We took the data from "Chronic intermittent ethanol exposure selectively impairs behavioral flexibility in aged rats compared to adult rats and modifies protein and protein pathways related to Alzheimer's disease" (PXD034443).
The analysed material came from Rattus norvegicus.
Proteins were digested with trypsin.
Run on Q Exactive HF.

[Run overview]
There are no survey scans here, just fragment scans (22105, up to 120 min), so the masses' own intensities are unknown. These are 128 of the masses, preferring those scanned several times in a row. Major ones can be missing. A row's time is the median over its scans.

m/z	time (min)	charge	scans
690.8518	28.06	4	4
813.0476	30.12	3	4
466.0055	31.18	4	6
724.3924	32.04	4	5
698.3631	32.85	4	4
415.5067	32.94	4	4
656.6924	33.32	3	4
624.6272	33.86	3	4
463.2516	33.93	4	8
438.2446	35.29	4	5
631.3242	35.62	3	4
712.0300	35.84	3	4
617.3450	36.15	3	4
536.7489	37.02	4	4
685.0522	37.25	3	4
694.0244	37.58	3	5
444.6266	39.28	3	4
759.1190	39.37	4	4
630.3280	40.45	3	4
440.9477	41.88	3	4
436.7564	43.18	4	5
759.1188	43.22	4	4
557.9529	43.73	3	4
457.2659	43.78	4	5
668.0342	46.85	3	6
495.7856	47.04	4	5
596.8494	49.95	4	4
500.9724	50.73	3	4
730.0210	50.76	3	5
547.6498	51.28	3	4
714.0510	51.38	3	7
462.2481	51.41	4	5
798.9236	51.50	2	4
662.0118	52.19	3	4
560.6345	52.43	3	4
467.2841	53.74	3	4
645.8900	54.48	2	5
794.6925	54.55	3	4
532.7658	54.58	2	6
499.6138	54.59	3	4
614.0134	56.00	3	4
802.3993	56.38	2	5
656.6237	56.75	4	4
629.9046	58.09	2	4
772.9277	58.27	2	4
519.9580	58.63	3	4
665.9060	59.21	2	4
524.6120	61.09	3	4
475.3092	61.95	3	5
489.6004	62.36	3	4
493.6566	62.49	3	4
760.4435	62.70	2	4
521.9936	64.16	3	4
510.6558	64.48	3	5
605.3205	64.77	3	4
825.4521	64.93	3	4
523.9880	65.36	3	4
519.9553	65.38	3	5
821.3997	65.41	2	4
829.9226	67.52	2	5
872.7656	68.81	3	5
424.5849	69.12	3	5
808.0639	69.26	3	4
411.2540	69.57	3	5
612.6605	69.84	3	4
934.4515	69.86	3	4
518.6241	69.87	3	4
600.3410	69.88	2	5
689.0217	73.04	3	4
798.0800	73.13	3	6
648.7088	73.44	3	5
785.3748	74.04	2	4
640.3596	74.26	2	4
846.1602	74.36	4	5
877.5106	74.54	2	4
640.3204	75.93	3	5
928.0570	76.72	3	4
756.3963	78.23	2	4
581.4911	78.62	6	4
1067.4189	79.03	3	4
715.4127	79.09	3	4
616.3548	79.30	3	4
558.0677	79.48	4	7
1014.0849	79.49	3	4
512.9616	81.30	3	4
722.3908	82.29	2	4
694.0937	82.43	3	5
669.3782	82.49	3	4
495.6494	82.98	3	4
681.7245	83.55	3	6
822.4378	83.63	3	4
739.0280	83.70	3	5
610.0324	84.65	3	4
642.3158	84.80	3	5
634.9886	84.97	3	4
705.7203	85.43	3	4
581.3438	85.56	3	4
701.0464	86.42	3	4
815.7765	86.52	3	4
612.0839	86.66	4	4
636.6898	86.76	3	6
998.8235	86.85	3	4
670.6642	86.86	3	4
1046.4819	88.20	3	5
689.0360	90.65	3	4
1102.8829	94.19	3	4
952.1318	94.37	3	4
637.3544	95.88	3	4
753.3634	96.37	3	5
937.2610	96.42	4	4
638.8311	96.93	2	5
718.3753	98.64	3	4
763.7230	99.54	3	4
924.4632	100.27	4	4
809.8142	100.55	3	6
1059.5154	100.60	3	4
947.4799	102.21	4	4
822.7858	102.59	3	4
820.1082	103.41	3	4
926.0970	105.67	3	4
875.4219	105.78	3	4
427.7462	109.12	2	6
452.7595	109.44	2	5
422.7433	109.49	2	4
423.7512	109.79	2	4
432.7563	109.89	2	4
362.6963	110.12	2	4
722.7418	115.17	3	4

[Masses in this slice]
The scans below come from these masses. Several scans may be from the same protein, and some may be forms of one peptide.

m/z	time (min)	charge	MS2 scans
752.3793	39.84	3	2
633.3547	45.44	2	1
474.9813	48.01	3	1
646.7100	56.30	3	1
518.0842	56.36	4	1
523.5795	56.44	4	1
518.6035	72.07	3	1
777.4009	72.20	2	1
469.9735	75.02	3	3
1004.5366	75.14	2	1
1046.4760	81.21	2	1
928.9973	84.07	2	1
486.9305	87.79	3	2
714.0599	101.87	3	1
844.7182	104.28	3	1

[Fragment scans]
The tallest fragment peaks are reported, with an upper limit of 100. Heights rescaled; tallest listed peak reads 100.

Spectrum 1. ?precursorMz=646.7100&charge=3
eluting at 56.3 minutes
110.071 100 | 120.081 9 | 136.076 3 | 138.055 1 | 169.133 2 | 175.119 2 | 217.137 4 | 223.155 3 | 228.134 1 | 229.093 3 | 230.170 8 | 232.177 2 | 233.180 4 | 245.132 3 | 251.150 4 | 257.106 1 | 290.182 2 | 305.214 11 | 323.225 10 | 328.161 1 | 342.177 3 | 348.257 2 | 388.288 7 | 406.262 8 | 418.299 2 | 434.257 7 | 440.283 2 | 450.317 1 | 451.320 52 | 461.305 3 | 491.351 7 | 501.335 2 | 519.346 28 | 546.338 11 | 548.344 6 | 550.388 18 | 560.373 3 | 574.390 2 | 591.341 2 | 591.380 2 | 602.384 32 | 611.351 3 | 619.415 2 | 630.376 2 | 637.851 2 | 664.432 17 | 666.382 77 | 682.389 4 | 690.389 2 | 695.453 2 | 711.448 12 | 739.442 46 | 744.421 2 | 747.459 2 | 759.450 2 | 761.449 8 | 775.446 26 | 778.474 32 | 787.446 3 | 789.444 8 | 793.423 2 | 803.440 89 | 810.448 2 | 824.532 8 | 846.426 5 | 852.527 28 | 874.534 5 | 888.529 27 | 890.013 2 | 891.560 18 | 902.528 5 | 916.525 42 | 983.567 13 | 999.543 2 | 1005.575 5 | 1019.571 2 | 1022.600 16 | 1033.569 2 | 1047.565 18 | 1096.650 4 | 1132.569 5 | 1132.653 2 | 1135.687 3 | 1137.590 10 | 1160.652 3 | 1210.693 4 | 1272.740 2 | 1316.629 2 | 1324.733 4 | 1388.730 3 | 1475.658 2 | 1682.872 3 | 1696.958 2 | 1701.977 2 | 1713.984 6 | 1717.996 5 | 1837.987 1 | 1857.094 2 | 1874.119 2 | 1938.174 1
Fragment matches:
y1 +K[TMTpro] 451.320
y2 +V 550.388
y3 +N 664.432
y4 +N 778.474
y5 +I 891.560
y6 +M 1022.600
y7 +L 1135.687
y8 +H 1272.740
b1 +[TMTpro]-T 406.262
b2 +I 519.346
b3 +M[Oxidation] 666.382
b4 +H 803.440
b5 +L 916.525
b6 +M 1047.565
b7 +I 1160.652
b8 2+ +N 637.851
b9 +N 1388.730
y4-NH3 761.449
y5-NH3 874.534
y6-NH3 1005.575
b2-H2O 501.335
b3-CH4SO 602.384
b4-CH4SO 739.442
b5-CH4SO 852.527
b6-CH4SO 983.567
b7-CH4SO 1096.650
b8-CH4SO 1210.693
b9-CH4SO 1324.733
a2 491.351
a4 775.446
a5 888.529
a6 1019.571
a7 1132.653
LM-CO internal 217.137
HL-CO internal 223.155
IN internal 228.134
NN internal 229.093
LM internal 245.132
HL internal 251.150
NNV internal 328.161
INN internal 342.177
imm(H) 110.071
cleaved tag 305.214
First choice: [TMTpro]-TIM[Oxidation]HLMINNVK[TMTpro]
Assignment confidence: confident, 99%
Alternatives: none found
Protein: Dynamin-3 (Dnm3, Q08877)

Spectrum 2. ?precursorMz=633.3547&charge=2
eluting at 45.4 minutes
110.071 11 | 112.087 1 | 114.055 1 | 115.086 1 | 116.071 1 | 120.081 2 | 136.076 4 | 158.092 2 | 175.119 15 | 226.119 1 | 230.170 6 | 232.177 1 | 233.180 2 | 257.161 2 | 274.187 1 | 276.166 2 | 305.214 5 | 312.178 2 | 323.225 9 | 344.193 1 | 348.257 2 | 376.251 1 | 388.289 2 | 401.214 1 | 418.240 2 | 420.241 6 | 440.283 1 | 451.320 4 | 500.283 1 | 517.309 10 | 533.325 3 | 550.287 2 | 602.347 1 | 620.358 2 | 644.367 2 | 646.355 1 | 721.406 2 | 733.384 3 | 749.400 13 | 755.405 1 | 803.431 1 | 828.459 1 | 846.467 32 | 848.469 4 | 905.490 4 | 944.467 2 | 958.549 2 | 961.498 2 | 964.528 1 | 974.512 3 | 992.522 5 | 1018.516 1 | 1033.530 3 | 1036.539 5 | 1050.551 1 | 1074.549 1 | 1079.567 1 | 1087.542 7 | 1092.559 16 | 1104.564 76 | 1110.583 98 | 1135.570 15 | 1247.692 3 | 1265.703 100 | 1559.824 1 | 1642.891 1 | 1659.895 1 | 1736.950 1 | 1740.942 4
Fragment matches:
y1 +R 175.119
y2 +V 274.187
y4 +GS 418.240
y5 +V 517.309
y6 +E 646.355
y7 +S 733.384
y8 +L 846.467
b1 +[TMTpro]-D 420.241
b2 +L 533.325
b3 +S 620.358
b4 +E 749.400
b5 +V 848.469
b6 +G 905.490
b7 +S 992.522
y1-NH3 158.092
y2-NH3 257.161
y3-NH3 344.193
y4-NH3 401.214
y5-NH3 500.283
y8-H2O 828.459
b3-H2O 602.347
b7-H2O 974.512
a4 721.406
a7 964.528
prec 1265.703
imm(R-NH3) 112.087
cleaved tag 305.214
First choice: [TMTpro]-DLSEVGSVR
Assignment confidence: confident, 99%
Alternatives: none found
Protein: Plectin (Plec, P30427)

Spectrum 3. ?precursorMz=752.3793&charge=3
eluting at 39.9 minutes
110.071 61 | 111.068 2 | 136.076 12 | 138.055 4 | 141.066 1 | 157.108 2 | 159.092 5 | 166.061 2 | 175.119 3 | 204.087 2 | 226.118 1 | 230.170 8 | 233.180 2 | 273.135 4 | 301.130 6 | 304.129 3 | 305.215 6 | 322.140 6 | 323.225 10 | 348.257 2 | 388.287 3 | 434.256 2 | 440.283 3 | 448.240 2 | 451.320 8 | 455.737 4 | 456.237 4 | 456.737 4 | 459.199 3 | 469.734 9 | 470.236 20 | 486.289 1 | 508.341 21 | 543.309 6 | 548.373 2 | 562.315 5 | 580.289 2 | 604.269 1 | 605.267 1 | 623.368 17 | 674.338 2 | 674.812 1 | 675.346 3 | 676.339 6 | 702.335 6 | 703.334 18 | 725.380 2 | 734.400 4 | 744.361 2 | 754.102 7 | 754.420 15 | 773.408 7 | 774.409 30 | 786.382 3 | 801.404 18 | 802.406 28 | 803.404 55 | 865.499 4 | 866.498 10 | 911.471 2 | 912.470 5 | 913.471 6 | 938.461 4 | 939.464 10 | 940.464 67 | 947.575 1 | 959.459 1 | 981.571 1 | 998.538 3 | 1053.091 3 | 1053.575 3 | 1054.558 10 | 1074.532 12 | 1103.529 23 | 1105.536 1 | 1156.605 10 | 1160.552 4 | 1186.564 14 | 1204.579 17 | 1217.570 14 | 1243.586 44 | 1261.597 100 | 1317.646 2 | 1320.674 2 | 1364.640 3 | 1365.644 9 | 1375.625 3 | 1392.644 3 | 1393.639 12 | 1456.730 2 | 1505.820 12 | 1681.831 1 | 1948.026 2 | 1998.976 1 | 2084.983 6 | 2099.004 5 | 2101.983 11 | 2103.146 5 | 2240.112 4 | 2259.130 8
Fragment matches:
y1 +K[TMTpro] 451.320
y2 +G 508.341
y3 +D 623.368
y5 +LE 865.499
y16 2099.004
b6 702.335
b7 +V 801.404
b8 +H 938.461
b8 2+ 469.734
y4-H2O 734.400
a6 674.338
a7 773.408
imm(H) 110.071
imm(Y) 136.076
cleaved tag 305.215
First choice: RGQTC[Carbamidomethyl]VVHYTGMLEDGK[TMTpro]
Assignment confidence: confident, 98%
Alternatives: none found
Protein: Peptidyl-prolyl cis-trans isomerase FKBP1A (Fkbp1a, Q62658)

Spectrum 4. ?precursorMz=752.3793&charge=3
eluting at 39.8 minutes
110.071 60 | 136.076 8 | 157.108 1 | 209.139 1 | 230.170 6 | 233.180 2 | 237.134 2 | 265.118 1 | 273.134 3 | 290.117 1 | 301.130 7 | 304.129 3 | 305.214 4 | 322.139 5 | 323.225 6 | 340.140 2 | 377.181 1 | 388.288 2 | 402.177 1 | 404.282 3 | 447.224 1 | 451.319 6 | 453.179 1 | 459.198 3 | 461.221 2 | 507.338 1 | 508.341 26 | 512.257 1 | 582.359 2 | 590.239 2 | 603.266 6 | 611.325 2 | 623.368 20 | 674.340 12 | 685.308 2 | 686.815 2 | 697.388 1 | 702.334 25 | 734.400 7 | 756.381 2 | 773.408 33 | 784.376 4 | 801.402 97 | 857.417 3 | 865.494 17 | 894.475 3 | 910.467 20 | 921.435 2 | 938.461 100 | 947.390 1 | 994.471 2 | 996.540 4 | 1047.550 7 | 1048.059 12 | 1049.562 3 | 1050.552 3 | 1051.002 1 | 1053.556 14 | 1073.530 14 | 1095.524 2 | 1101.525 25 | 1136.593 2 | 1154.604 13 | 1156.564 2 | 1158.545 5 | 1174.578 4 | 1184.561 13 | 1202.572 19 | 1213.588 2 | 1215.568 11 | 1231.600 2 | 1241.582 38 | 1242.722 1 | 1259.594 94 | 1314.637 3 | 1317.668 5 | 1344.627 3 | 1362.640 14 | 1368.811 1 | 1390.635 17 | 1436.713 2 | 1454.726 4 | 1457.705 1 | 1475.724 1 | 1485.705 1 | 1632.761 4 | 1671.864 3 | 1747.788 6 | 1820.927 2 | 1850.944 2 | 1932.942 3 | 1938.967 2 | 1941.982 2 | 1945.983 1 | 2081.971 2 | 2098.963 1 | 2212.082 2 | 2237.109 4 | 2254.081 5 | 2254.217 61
The same precursor as scan 3 and at about the same time. Shared peaks include scan 3's b6, b7, b8, y1, y2, y3 and y5.
Fragment matches:
y1 +K[TMTpro] 451.319
y2 +G 508.341
y3 +D 623.368
y5 +LE 865.494
y6 +M 996.540
y7 +G 1053.556
y8 +T 1154.604
y9 +Y 1317.668
y10 +H 1454.726
b5 603.266
b6 +V 702.334
b7 +V 801.402
b8 +H 938.461
b9 +Y 1101.525
b10 +T 1202.572
b11 +G 1259.594
b12 +M 1390.635
b14 +LE 1632.761
b15 +D 1747.788
y4-H2O 734.400
y8-H2O 1136.593
y10-H2O 1436.713
b6-NH3 685.308
b7-NH3 784.376
b8-NH3 921.435
b8-NH3 2+ 461.221
b10-H2O 1184.561
b11-H2O 1241.582
b12-H2O 2+ 686.815
b13-H2O 1485.705
a6 674.340
a7 773.408
a8 910.467
a9 1073.530
a10 1174.578
a11 1231.600
a12 1362.640
VH-CO internal 209.139
VH internal 237.134
YT internal 265.118
HY-CO internal 273.134
TGM internal 290.117
HY internal 301.130
YTG-H2O internal 304.129
YTG internal 322.139
HYT internal 402.177
YTGM internal 453.179
HYTG internal 459.198
imm(H) 110.071
imm(Y) 136.076
cleaved tag 305.214
First choice: RGQTC[Carbamidomethyl]VVHYTGMLEDGK[TMTpro]
Assignment confidence: confident, 99%
Alternatives: none found
Protein: Peptidyl-prolyl cis-trans isomerase FKBP1A (Fkbp1a, Q62658)

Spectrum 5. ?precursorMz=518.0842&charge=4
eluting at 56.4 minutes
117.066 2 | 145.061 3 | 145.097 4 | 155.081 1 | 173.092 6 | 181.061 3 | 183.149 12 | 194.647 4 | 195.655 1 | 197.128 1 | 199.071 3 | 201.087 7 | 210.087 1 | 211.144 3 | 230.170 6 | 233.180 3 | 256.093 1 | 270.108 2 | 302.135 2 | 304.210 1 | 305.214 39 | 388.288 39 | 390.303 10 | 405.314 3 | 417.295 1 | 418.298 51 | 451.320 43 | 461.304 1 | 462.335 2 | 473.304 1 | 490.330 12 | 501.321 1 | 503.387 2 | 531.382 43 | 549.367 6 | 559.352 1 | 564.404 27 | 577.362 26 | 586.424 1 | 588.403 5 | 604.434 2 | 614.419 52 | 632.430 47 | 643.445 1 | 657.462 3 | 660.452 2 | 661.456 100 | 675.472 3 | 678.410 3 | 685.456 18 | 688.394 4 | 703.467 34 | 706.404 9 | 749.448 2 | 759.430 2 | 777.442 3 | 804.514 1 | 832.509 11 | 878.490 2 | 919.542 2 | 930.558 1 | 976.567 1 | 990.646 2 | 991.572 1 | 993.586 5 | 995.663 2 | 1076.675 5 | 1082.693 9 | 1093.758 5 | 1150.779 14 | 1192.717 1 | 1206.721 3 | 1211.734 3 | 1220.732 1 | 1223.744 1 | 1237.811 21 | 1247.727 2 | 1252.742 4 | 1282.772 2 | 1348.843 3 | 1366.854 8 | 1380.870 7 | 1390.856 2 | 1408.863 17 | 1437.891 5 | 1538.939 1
Fragment matches:
y1 +K[TMTpro] 451.320
y2 +L 564.404
y3 +P 661.456
y4 +K[TMTpro] 1093.758
y5 +G 1150.779
y6 +S 1237.811
y7 +E 1366.854
y8 +A 1437.891
y9 +T 1538.939
b1 +[TMTpro]-I 418.298
b2 +I 531.382
b3 +T 632.430
b4 +A 703.467
b5 +E 832.509
b6 +S 919.542
b7 +G 976.567
b8 +K[TMTpro] 1408.863
y3-H2O 643.445
y7-H2O 1348.843
b3-H2O 614.419
b4-H2O 685.456
b8-H2O 1390.856
a1 390.303
a2 503.387
a3 604.434
a4 675.472
a5 804.514
a8 1380.870
SG-CO internal 117.066
SG internal 145.061
TA-CO internal 145.097
TA-H2O internal 155.081
TA internal 173.092
PL-CO internal 183.149
AE internal 201.087
PL internal 211.144
TAE internal 302.135
GK[TMTpro]-CO internal 462.335
GK[TMTpro] internal 490.330
SGK[TMTpro]-H2O internal 559.352
SGK[TMTpro] internal 577.362
ESGK[TMTpro] internal 706.404
cleaved tag 305.214
First choice: [TMTpro]-IITAESGK[TMTpro]PLK[TMTpro]
Assignment confidence: confident, 99%
Alternatives: none found
Protein: Succinate-semialdehyde dehydrogenase, mitochondrial (Aldh5a1, P51650)

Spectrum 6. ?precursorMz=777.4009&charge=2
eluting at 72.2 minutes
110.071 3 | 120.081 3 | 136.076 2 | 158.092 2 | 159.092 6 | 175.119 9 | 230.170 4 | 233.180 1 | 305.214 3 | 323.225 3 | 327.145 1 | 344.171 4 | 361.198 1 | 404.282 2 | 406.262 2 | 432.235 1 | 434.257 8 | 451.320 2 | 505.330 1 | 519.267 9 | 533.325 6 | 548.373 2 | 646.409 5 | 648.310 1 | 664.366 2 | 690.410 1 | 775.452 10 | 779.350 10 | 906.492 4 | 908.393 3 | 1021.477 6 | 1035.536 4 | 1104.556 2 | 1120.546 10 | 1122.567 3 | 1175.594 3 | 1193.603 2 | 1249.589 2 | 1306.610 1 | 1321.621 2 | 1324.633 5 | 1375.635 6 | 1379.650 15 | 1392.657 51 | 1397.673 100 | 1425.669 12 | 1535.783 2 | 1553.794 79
Fragment matches:
y1 +R 175.119
y2 +W 361.198
y3 +A 432.235
y4 +S 519.267
y5 +E 648.310
y6 +M 779.350
y7 +E 908.393
y8 +L 1021.477
y9 +V 1120.546
b1 +[TMTpro]-E 434.257
b2 +V 533.325
b3 +L 646.409
b4 +E 775.452
b5 +M 906.492
b6 +E 1035.536
b7 +S 1122.567
b8 +A 1193.603
y1-NH3 158.092
y2-NH3 344.171
b7-H2O 1104.556
b8-H2O 1175.594
a1 406.262
a2 505.330
prec 1553.794
imm(W) 159.092
cleaved tag 305.214
First choice: [TMTpro]-EVLEMESAWR
Assignment confidence: confident, 99%
Alternatives: none found
Protein: Plectin (Plec, P30427)

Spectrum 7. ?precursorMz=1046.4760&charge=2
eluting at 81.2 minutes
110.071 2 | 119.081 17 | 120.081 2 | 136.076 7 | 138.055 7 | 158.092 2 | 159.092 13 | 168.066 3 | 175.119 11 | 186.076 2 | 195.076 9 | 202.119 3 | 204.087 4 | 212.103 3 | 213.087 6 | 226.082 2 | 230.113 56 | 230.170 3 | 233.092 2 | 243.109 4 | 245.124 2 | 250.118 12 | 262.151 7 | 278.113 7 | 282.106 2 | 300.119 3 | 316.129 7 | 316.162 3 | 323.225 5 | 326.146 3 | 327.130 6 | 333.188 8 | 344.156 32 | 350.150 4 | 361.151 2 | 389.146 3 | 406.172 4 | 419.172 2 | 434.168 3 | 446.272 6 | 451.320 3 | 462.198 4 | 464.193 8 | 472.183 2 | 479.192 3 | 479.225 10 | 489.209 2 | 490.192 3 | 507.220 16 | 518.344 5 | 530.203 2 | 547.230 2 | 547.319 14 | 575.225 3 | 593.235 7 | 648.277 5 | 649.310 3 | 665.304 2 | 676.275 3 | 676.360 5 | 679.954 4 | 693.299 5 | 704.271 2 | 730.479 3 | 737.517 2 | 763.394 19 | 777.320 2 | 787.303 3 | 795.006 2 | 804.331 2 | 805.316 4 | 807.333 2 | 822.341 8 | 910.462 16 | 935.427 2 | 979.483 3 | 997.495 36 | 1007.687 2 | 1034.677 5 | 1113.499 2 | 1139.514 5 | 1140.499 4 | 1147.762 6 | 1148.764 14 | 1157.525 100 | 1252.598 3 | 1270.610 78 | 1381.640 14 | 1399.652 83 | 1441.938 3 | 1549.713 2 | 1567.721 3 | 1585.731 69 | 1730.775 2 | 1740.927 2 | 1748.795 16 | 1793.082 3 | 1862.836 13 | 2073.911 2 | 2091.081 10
Fragment matches:
y1 +R 175.119
y2 +S 262.151
y3 +A 333.188
y4 +L 446.272
y5 +T 547.319
y6 +E 676.360
y7 +S 763.394
y8 +F 910.462
y9 +S 997.495
y10 +C[Carbamidomethyl] 1157.525
y11 +I 1270.610
y12 +E 1399.652
y13 +W 1585.731
y14 +Y 1748.795
y15 +N 1862.836
b2 +TQ 230.113
b3 +N 344.156
b4 +Y 507.220
b5 +W 693.299
b6 +E 822.341
b7 +I 935.427
y1-NH3 158.092
y2-NH3 245.124
y9-H2O 979.483
y10-H2O 1139.514
y10-NH3 1140.499
y11-H2O 1252.598
y12-H2O 1381.640
y13-H2O 1567.721
y14-H2O 1730.775
b2-H2O 212.103
b2-NH3 213.087
b3-H2O 326.146
b3-NH3 327.130
b4-H2O 489.209
b4-NH3 490.192
b5-NH3 676.275
b6-H2O 804.331
b6-NH3 805.316
a2 202.119
a3 316.162
a4 479.225
a5 665.304
QN internal 243.109
NY-CO internal 250.118
NY internal 278.113
WE internal 316.129
YW internal 350.150
IC[Carbamidomethyl]S internal 361.151
QNY internal 406.172
NYW internal 464.193
YWE internal 479.192
NYWE internal 593.235
imm(F) 120.081
imm(Y) 136.076
imm(W) 159.092
First choice: TQNYWEIC[Carbamidomethyl]SFSETLASR
Assignment confidence: confident, 99%
Alternatives: none found
Protein: Inactive phospholipase C-like protein 1 (Plcl1, Q62688)

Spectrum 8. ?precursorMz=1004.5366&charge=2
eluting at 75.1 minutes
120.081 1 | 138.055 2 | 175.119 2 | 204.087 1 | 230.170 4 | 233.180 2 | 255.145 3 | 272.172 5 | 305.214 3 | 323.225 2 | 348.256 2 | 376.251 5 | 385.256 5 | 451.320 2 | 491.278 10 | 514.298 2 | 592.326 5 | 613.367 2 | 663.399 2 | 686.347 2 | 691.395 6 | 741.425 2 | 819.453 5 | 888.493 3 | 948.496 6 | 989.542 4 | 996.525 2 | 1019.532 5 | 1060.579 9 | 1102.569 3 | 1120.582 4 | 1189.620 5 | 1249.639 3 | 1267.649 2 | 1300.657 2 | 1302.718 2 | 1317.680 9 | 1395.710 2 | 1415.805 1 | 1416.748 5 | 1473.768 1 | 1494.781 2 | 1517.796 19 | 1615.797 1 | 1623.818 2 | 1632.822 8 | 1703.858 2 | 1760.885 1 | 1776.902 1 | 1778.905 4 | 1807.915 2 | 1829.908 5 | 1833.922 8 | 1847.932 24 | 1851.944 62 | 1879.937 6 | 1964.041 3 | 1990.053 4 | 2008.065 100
Fragment matches:
y1 +R 175.119
y2 +P 272.172
y3 +L 385.256
y4 +E 514.298
y5 +V 613.367
y6 +Q 741.425
y7 +F 888.493
y8 +T 989.542
y9 +A 1060.579
y10 +E 1189.620
y11 +Q 1317.680
y12 +V 1416.748
y13 +T 1517.796
y14 +D 1632.822
b1 +[TMTpro]-A 376.251
b2 +D 491.278
b3 +T 592.326
b4 +V 691.395
b5 +Q 819.453
b6 +E 948.496
b7 +A 1019.532
b8 +T 1120.582
b9 +F 1267.649
b10 +Q 1395.710
b11 +V 1494.781
b12 +E 1623.818
y2-NH3 255.145
y11-NH3 1300.657
y14-NH3 1615.797
b8-H2O 1102.569
b9-H2O 1249.639
a1 348.256
a4 663.399
prec 2008.065
imm(F) 120.081
cleaved tag 305.214
First choice: [TMTpro]-ADTVQEATFQVELPR
Assignment confidence: confident, 99%
Alternatives: none found
Protein: Inter alpha-trypsin inhibitor, heavy chain 4 (Itih4, F7EYF5)

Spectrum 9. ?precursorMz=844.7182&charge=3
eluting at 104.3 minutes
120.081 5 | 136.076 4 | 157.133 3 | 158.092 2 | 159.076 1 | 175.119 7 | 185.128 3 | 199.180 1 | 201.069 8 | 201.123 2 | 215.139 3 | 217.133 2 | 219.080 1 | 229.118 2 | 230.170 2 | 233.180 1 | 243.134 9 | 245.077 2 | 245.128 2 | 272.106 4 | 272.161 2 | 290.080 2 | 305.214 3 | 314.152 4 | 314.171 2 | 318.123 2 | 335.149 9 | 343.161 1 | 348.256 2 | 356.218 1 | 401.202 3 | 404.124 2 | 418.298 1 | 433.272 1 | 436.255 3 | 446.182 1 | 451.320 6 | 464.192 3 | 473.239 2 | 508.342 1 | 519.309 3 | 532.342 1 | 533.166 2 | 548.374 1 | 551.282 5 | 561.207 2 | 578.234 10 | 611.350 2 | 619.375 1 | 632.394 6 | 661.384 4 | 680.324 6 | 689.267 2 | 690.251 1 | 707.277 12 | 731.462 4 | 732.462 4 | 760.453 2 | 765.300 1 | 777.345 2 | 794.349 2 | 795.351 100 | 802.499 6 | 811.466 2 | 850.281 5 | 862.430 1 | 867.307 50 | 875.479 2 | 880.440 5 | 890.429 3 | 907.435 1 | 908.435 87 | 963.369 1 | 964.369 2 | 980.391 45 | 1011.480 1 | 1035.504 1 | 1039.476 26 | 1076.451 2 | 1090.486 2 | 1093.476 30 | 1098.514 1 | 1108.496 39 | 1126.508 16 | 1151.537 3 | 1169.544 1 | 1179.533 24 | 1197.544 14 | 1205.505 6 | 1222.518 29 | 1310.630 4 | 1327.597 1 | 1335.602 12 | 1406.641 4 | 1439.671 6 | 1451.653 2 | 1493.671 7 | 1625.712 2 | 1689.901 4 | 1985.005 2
Fragment matches:
y1 +R 175.119
y2 +C[Carbamidomethyl] 335.149
y3 +E 464.192
y4 +N 578.234
y5 +E 707.277
y6 +C[Carbamidomethyl] 867.307
y7 +L 980.391
y8 +I 1093.476
y9 +E 1222.518
y10 +L 1335.602
y11 +A 1406.641
y12 +S 1493.671
b1 +[TMTpro]-M 436.255
b2 +D 551.282
b3 +E 680.324
b4 +D 795.351
b5 +I 908.435
b6 +M 1039.476
b7 +S 1126.508
b8 +A 1197.544
b9 +L 1310.630
b10 +E 1439.671
y1-NH3 158.092
y2-NH3 318.123
y3-H2O 446.182
y4-NH3 561.207
y5-H2O 689.267
y5-NH3 690.251
y6-NH3 850.281
y7-NH3 963.369
y8-NH3 1076.451
b4-H2O 777.345
b5-H2O 890.429
b7-H2O 1108.496
b8-H2O 1179.533
a5 880.440
a6 1011.480
a7 1098.514
a8 1169.544
AL-CO internal 157.133
SA internal 159.076
AL internal 185.128
MS-H2O internal 201.069
DI-CO internal 201.123
LE-CO internal 215.139
MS internal 219.080
DI internal 229.118
LE internal 243.134
DE internal 245.077
SAL internal 272.161
C[Carbamidomethyl]E internal 290.080
ALE internal 314.171
LEI internal 356.218
SALE internal 401.202
C[Carbamidomethyl]EN internal 404.124
C[Carbamidomethyl]ENE internal 533.166
cleaved tag 305.214
First choice: [TMTpro]-MDEDIMSALEILC[Carbamidomethyl]ENEC[Carbamidomethyl]R
Assignment confidence: confident, 99%
Alternatives: none found
Protein: Sterile alpha motif domain containing 9 like (Samd9l, A0A8I6AKY8)

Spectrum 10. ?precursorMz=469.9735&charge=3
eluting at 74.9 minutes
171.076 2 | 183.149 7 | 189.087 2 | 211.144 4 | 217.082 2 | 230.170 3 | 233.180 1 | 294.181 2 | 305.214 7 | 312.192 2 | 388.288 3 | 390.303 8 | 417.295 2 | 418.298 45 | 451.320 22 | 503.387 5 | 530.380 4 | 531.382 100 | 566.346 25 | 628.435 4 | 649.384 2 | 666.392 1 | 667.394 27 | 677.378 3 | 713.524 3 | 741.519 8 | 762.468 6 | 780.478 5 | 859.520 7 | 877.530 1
Fragment matches:
y1 +K[TMTpro] 451.320
y2 +D 566.346
y3 +T 667.394
y4 +L 780.478
y5 +P 877.530
b1 +[TMTpro]-L 418.298
b2 +L 531.382
b3 +P 628.435
b4 +L 741.519
y3-H2O 649.384
y4-H2O 762.468
y5-H2O 859.520
a1 390.303
a2 503.387
a4 713.524
LP-CO internal 183.149
TD-CO internal 189.087
LP internal 211.144
TD internal 217.082
PLT-H2O internal 294.181
PLT internal 312.192
cleaved tag 305.214
First choice: [TMTpro]-LLPLTDK[TMTpro]
Assignment confidence: confident, 99%
Alternatives: none found
Protein: Plectin (Plec, P30427)

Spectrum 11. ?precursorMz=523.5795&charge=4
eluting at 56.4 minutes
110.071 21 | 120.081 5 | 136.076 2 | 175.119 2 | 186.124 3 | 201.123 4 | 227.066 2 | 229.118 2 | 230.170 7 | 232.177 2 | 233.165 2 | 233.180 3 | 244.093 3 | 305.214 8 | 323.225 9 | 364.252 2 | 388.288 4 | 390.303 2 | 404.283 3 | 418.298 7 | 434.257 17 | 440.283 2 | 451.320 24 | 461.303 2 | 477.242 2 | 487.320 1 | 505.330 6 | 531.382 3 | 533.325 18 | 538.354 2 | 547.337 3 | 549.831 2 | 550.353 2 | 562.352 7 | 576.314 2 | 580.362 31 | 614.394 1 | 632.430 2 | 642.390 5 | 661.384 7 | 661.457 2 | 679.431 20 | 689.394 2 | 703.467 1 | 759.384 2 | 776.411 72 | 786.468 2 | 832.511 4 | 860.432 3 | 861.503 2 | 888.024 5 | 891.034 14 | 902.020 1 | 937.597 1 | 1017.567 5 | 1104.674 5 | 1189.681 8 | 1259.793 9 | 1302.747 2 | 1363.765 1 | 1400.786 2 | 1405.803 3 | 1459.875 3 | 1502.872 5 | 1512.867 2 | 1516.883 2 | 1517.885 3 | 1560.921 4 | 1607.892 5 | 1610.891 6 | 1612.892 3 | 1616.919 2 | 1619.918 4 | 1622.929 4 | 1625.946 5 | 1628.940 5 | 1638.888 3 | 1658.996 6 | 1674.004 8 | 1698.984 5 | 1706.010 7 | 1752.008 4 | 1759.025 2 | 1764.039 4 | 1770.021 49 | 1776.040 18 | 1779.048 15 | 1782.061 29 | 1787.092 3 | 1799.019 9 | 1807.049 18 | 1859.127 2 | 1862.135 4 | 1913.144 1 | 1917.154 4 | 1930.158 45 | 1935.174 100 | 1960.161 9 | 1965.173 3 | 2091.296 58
Fragment matches: no assignments
First choice: none found

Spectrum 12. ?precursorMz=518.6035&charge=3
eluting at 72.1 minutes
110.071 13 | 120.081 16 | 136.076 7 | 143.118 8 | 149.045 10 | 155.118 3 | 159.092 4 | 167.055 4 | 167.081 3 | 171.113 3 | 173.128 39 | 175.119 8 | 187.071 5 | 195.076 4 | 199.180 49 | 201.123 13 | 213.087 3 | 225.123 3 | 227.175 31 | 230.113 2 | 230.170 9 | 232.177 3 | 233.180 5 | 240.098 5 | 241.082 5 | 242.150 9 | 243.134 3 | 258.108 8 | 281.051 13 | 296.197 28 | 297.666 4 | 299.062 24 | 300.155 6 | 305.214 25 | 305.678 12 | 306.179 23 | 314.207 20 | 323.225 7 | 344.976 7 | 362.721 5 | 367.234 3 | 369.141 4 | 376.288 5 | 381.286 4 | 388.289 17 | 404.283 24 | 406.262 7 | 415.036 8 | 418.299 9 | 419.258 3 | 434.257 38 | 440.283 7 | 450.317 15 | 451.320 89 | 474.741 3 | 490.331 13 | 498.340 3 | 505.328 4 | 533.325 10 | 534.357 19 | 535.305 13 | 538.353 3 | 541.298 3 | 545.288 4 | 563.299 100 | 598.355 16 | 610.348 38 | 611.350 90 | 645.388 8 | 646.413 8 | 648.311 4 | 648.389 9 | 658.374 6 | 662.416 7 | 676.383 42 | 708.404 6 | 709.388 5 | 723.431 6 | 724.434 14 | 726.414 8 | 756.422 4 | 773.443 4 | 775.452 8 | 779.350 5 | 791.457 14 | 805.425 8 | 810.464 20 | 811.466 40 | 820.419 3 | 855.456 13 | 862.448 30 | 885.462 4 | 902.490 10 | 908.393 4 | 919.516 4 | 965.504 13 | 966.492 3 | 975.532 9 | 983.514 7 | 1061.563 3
Same neutral mass as scan 6, in a different charge state and at about the same time. Shared peaks include scan 6's b1, b2, b3, b4, y1, y5, y6 and y7.
Fragment matches:
y1 +R 175.119
y5 648.311
y6 +M 779.350
y7 +E 908.393
b1 +[TMTpro]-E 434.257
b2 +V 533.325
b3 +L 646.413
b4 +E 775.452
a1 406.262
a2 505.328
imm(W) 159.092
cleaved tag 305.214
First choice: [TMTpro]-EVLEMESAWR
Assignment confidence: fairly confident, 90%
Alternatives: none found
Protein: Plectin (Plec, P30427)

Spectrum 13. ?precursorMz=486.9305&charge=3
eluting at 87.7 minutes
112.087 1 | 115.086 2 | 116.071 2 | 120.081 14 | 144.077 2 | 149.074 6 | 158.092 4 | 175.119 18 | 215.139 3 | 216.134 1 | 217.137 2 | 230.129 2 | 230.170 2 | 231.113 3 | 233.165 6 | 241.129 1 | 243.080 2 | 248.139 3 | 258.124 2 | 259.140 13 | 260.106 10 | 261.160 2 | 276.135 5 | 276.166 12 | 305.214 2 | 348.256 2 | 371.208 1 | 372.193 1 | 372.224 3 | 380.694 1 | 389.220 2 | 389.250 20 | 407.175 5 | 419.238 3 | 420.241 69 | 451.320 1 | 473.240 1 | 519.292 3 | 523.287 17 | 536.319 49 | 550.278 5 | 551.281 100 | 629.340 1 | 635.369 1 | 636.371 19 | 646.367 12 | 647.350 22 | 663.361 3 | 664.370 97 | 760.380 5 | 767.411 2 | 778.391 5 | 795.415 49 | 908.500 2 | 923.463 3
Fragment matches:
y1 +R 175.119
y2 +T 276.166
y3 +I 389.250
y4 +F 536.319
y7 +IMQ 908.500
b1 +[TMTpro]-D 420.241
b2 +M 551.281
b3 +I 664.370
b5 +MQ 923.463
y1-NH3 158.092
y2-NH3 259.140
y3-NH3 372.224
y4-NH3 519.292
y5-NH3 647.350
y6-NH3 778.391
a2 523.287
a3 636.371
IT internal 215.139
FI-CO internal 233.165
QF-CO internal 248.139
MQ internal 260.106
FI internal 261.160
QF internal 276.135
QFI internal 389.220
MQF internal 407.175
imm(R-NH3) 112.087
imm(F) 120.081
cleaved tag 305.214
First choice: [TMTpro]-DMIMQFITR
Assignment confidence: confident, 99%
Alternatives: none found
Protein: Dynamin-3 (Dnm3, Q08877)

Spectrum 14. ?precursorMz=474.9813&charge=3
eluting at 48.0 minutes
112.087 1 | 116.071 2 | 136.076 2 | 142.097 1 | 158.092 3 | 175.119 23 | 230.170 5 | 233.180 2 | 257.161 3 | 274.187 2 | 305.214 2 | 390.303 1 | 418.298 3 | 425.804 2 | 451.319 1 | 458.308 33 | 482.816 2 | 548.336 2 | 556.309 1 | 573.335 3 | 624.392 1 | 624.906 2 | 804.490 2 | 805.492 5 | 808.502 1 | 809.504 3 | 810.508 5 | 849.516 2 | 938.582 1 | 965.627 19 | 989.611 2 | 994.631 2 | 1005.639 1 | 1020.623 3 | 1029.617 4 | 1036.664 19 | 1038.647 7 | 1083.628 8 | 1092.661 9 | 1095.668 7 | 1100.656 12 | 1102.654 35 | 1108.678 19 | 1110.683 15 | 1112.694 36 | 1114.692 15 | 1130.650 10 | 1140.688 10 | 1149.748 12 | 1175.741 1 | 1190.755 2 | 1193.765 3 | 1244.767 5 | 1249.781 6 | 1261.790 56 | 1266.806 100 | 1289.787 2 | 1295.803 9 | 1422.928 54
Fragment matches:
y1 +R 175.119
y2 +V 274.187
y4 +AL 458.308
y5 +D 573.335
y6 +K[TMTpro] 1005.639
b1 +[TMTpro]-L 418.298
b2 2+ +K[TMTpro] 425.804
b3 +D 965.627
b4 +A 1036.664
b5 +L 1149.748
b6 2+ +V 624.906
y1-NH3 158.092
y2-NH3 257.161
y5-NH3 556.309
a1 390.303
prec 1422.928
imm(R-NH3) 112.087
cleaved tag 305.214
First choice: [TMTpro]-LK[TMTpro]DALVR
Assignment confidence: confident, 99%
Alternatives: none found
Protein: Dynactin subunit 1 (Dctn1, P28023)

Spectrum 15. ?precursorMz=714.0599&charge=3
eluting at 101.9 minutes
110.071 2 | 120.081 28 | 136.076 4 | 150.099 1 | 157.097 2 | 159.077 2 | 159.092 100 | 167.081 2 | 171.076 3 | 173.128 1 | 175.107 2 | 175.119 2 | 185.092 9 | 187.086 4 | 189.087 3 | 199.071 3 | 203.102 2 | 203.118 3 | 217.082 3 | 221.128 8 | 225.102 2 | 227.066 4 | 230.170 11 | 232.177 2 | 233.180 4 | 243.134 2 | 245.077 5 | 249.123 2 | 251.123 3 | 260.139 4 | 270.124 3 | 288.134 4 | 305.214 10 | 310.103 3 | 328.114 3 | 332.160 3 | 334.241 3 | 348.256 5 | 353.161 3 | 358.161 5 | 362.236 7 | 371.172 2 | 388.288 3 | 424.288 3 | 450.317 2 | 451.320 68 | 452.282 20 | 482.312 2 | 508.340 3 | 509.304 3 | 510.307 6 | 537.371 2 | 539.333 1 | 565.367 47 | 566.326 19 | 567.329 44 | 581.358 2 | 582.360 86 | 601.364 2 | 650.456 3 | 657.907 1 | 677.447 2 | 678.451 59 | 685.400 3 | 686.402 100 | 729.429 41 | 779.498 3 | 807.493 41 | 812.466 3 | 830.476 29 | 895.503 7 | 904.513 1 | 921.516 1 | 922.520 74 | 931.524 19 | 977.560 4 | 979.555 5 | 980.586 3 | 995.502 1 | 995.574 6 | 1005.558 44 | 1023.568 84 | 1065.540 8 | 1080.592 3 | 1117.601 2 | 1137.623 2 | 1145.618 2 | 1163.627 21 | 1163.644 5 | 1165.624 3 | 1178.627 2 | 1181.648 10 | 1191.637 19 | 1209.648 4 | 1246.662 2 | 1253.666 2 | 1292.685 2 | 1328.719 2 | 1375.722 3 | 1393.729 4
Fragment matches:
y1 +K[TMTpro] 451.320
y2 +M 582.360
y3 +F 729.429
y4 +T 830.476
y5 +T 931.524
y6 +W 1117.601
b1 +[TMTpro]-F 452.282
b2 +L 565.367
b3 +L 678.451
b4 +E 807.493
b5 +D 922.520
b6 +T 1023.568
b7 +W 1209.648
y4-H2O 812.466
b5-H2O 904.513
b6-H2O 1005.558
b7-H2O 1191.637
b8-H2O 1292.685
b9-H2O 1393.729
a1 424.288
a2 537.371
a3 650.456
a4 779.498
a6 995.574
a7 1181.648
TT-CO internal 175.107
TT-H2O internal 185.092
DT-CO internal 189.087
DT-H2O internal 199.071
TT internal 203.102
DT internal 217.082
TF-CO internal 221.128
ED-H2O internal 227.066
LE internal 243.134
ED internal 245.077
TF internal 249.123
TW-CO internal 260.139
TW-H2O internal 270.124
TW internal 288.134
LED internal 358.161
imm(F) 120.081
imm(W) 159.092
cleaved tag 305.214
First choice: [TMTpro]-FLLEDTWTTFMK[TMTpro]
Assignment confidence: confident, 99%
Alternatives: none found
Protein: Semaphorin-5A (Sema5a, D3ZTD8)

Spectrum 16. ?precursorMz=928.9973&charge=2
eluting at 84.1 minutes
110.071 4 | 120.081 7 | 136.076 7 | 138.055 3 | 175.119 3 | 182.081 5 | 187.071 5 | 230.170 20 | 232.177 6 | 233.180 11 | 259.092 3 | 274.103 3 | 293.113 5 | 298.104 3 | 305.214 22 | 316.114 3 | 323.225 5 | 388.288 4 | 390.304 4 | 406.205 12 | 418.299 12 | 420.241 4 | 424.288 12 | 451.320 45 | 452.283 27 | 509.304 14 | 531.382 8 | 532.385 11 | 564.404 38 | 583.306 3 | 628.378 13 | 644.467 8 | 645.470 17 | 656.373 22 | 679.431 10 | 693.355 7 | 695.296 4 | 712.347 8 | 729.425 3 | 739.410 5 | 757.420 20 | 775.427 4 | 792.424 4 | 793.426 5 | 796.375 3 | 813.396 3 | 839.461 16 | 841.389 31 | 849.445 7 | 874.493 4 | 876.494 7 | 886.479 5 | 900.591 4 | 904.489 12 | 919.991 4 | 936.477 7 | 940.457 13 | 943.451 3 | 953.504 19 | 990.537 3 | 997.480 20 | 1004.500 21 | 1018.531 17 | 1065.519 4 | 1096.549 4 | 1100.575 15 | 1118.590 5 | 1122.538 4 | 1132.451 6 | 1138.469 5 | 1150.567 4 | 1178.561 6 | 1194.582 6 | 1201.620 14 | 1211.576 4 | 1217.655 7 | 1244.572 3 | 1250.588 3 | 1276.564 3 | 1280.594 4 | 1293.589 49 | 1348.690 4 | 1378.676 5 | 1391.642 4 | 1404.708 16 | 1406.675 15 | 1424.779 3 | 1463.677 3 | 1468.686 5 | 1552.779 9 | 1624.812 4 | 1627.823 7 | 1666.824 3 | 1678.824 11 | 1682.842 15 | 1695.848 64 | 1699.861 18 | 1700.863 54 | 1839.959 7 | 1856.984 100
Fragment matches:
y1 +K[TMTpro] 451.320
y2 +I 564.404
y3 +D 679.431
y4 +C[Carbamidomethyl] 839.461
y5 +N 953.504
y6 +F 1100.575
y7 +T 1201.620
y8 +F 1348.690
b1 +[TMTpro]-F 452.283
b2 +G 509.304
b3 +F 656.373
b4 +T 757.420
b5 +F 904.489
b6 +N 1018.531
b7 +C[Carbamidomethyl] 1178.561
b8 +D 1293.589
b9 +I 1406.675
y5-NH3 936.477
b4-H2O 739.410
b5-H2O 886.479
b8-NH3 1276.564
a1 424.288
a3 628.378
a4 729.425
a5 876.494
a6 990.537
a7 1150.567
a9 1378.676
prec-H2O 2+ 919.991
prec 1856.984
imm(F) 120.081
cleaved tag 305.214
First choice: [TMTpro]-FGFTFNC[Carbamidomethyl]DIK[TMTpro]
Assignment confidence: confident, 99%
Alternatives: none found
Protein: RNA 3'-terminal phosphate cyclase (Rtca, A0A8I6AF49)

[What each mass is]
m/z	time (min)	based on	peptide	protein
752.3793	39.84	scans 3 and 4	RGQTC[Carbamidomethyl]VVHYTGMLEDGK[TMTpro]	Fkbp1a
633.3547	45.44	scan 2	[TMTpro]-DLSEVGSVR	Plec
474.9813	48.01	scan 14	[TMTpro]-LK[TMTpro]DALVR	Dctn1
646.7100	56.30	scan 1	[TMTpro]-TIM[Oxidation]HLMINNVK[TMTpro]	Dnm3
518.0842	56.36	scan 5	[TMTpro]-IITAESGK[TMTpro]PLK[TMTpro]	Aldh5a1
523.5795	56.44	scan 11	unknown	-
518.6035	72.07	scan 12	[TMTpro]-EVLEMESAWR	Plec
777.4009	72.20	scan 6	[TMTpro]-EVLEMESAWR	Plec
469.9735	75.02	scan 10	[TMTpro]-LLPLTDK[TMTpro]	Plec
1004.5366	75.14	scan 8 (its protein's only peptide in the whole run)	[TMTpro]-ADTVQEATFQVELPR	Itih4 (rests on one peptide)
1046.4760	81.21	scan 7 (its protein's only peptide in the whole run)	TQNYWEIC[Carbamidomethyl]SFSETLASR	Plcl1 (rests on one peptide)
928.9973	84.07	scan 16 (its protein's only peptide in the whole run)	[TMTpro]-FGFTFNC[Carbamidomethyl]DIK[TMTpro]	Rtca (rests on one peptide)
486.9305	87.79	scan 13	[TMTpro]-DMIMQFITR	Dnm3
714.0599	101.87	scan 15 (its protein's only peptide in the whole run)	[TMTpro]-FLLEDTWTTFMK[TMTpro]	Sema5a (rests on one peptide)
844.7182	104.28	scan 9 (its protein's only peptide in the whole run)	[TMTpro]-MDEDIMSALEILC[Carbamidomethyl]ENEC[Carbamidomethyl]R	Samd9l (rests on one peptide)

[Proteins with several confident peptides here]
- Scans 1 and 13: 2 peptides of Dynamin-3 (Dnm3, Q08877). These scans cover residues 158-166 and 684-694 of its 869 residues.
- Scans 2, 6, 10 and 12: 3 peptides of Plectin (Plec, P30427). These scans cover residues 3021-3027, 3480-3488 and 3815-3824 of its 4687 residues.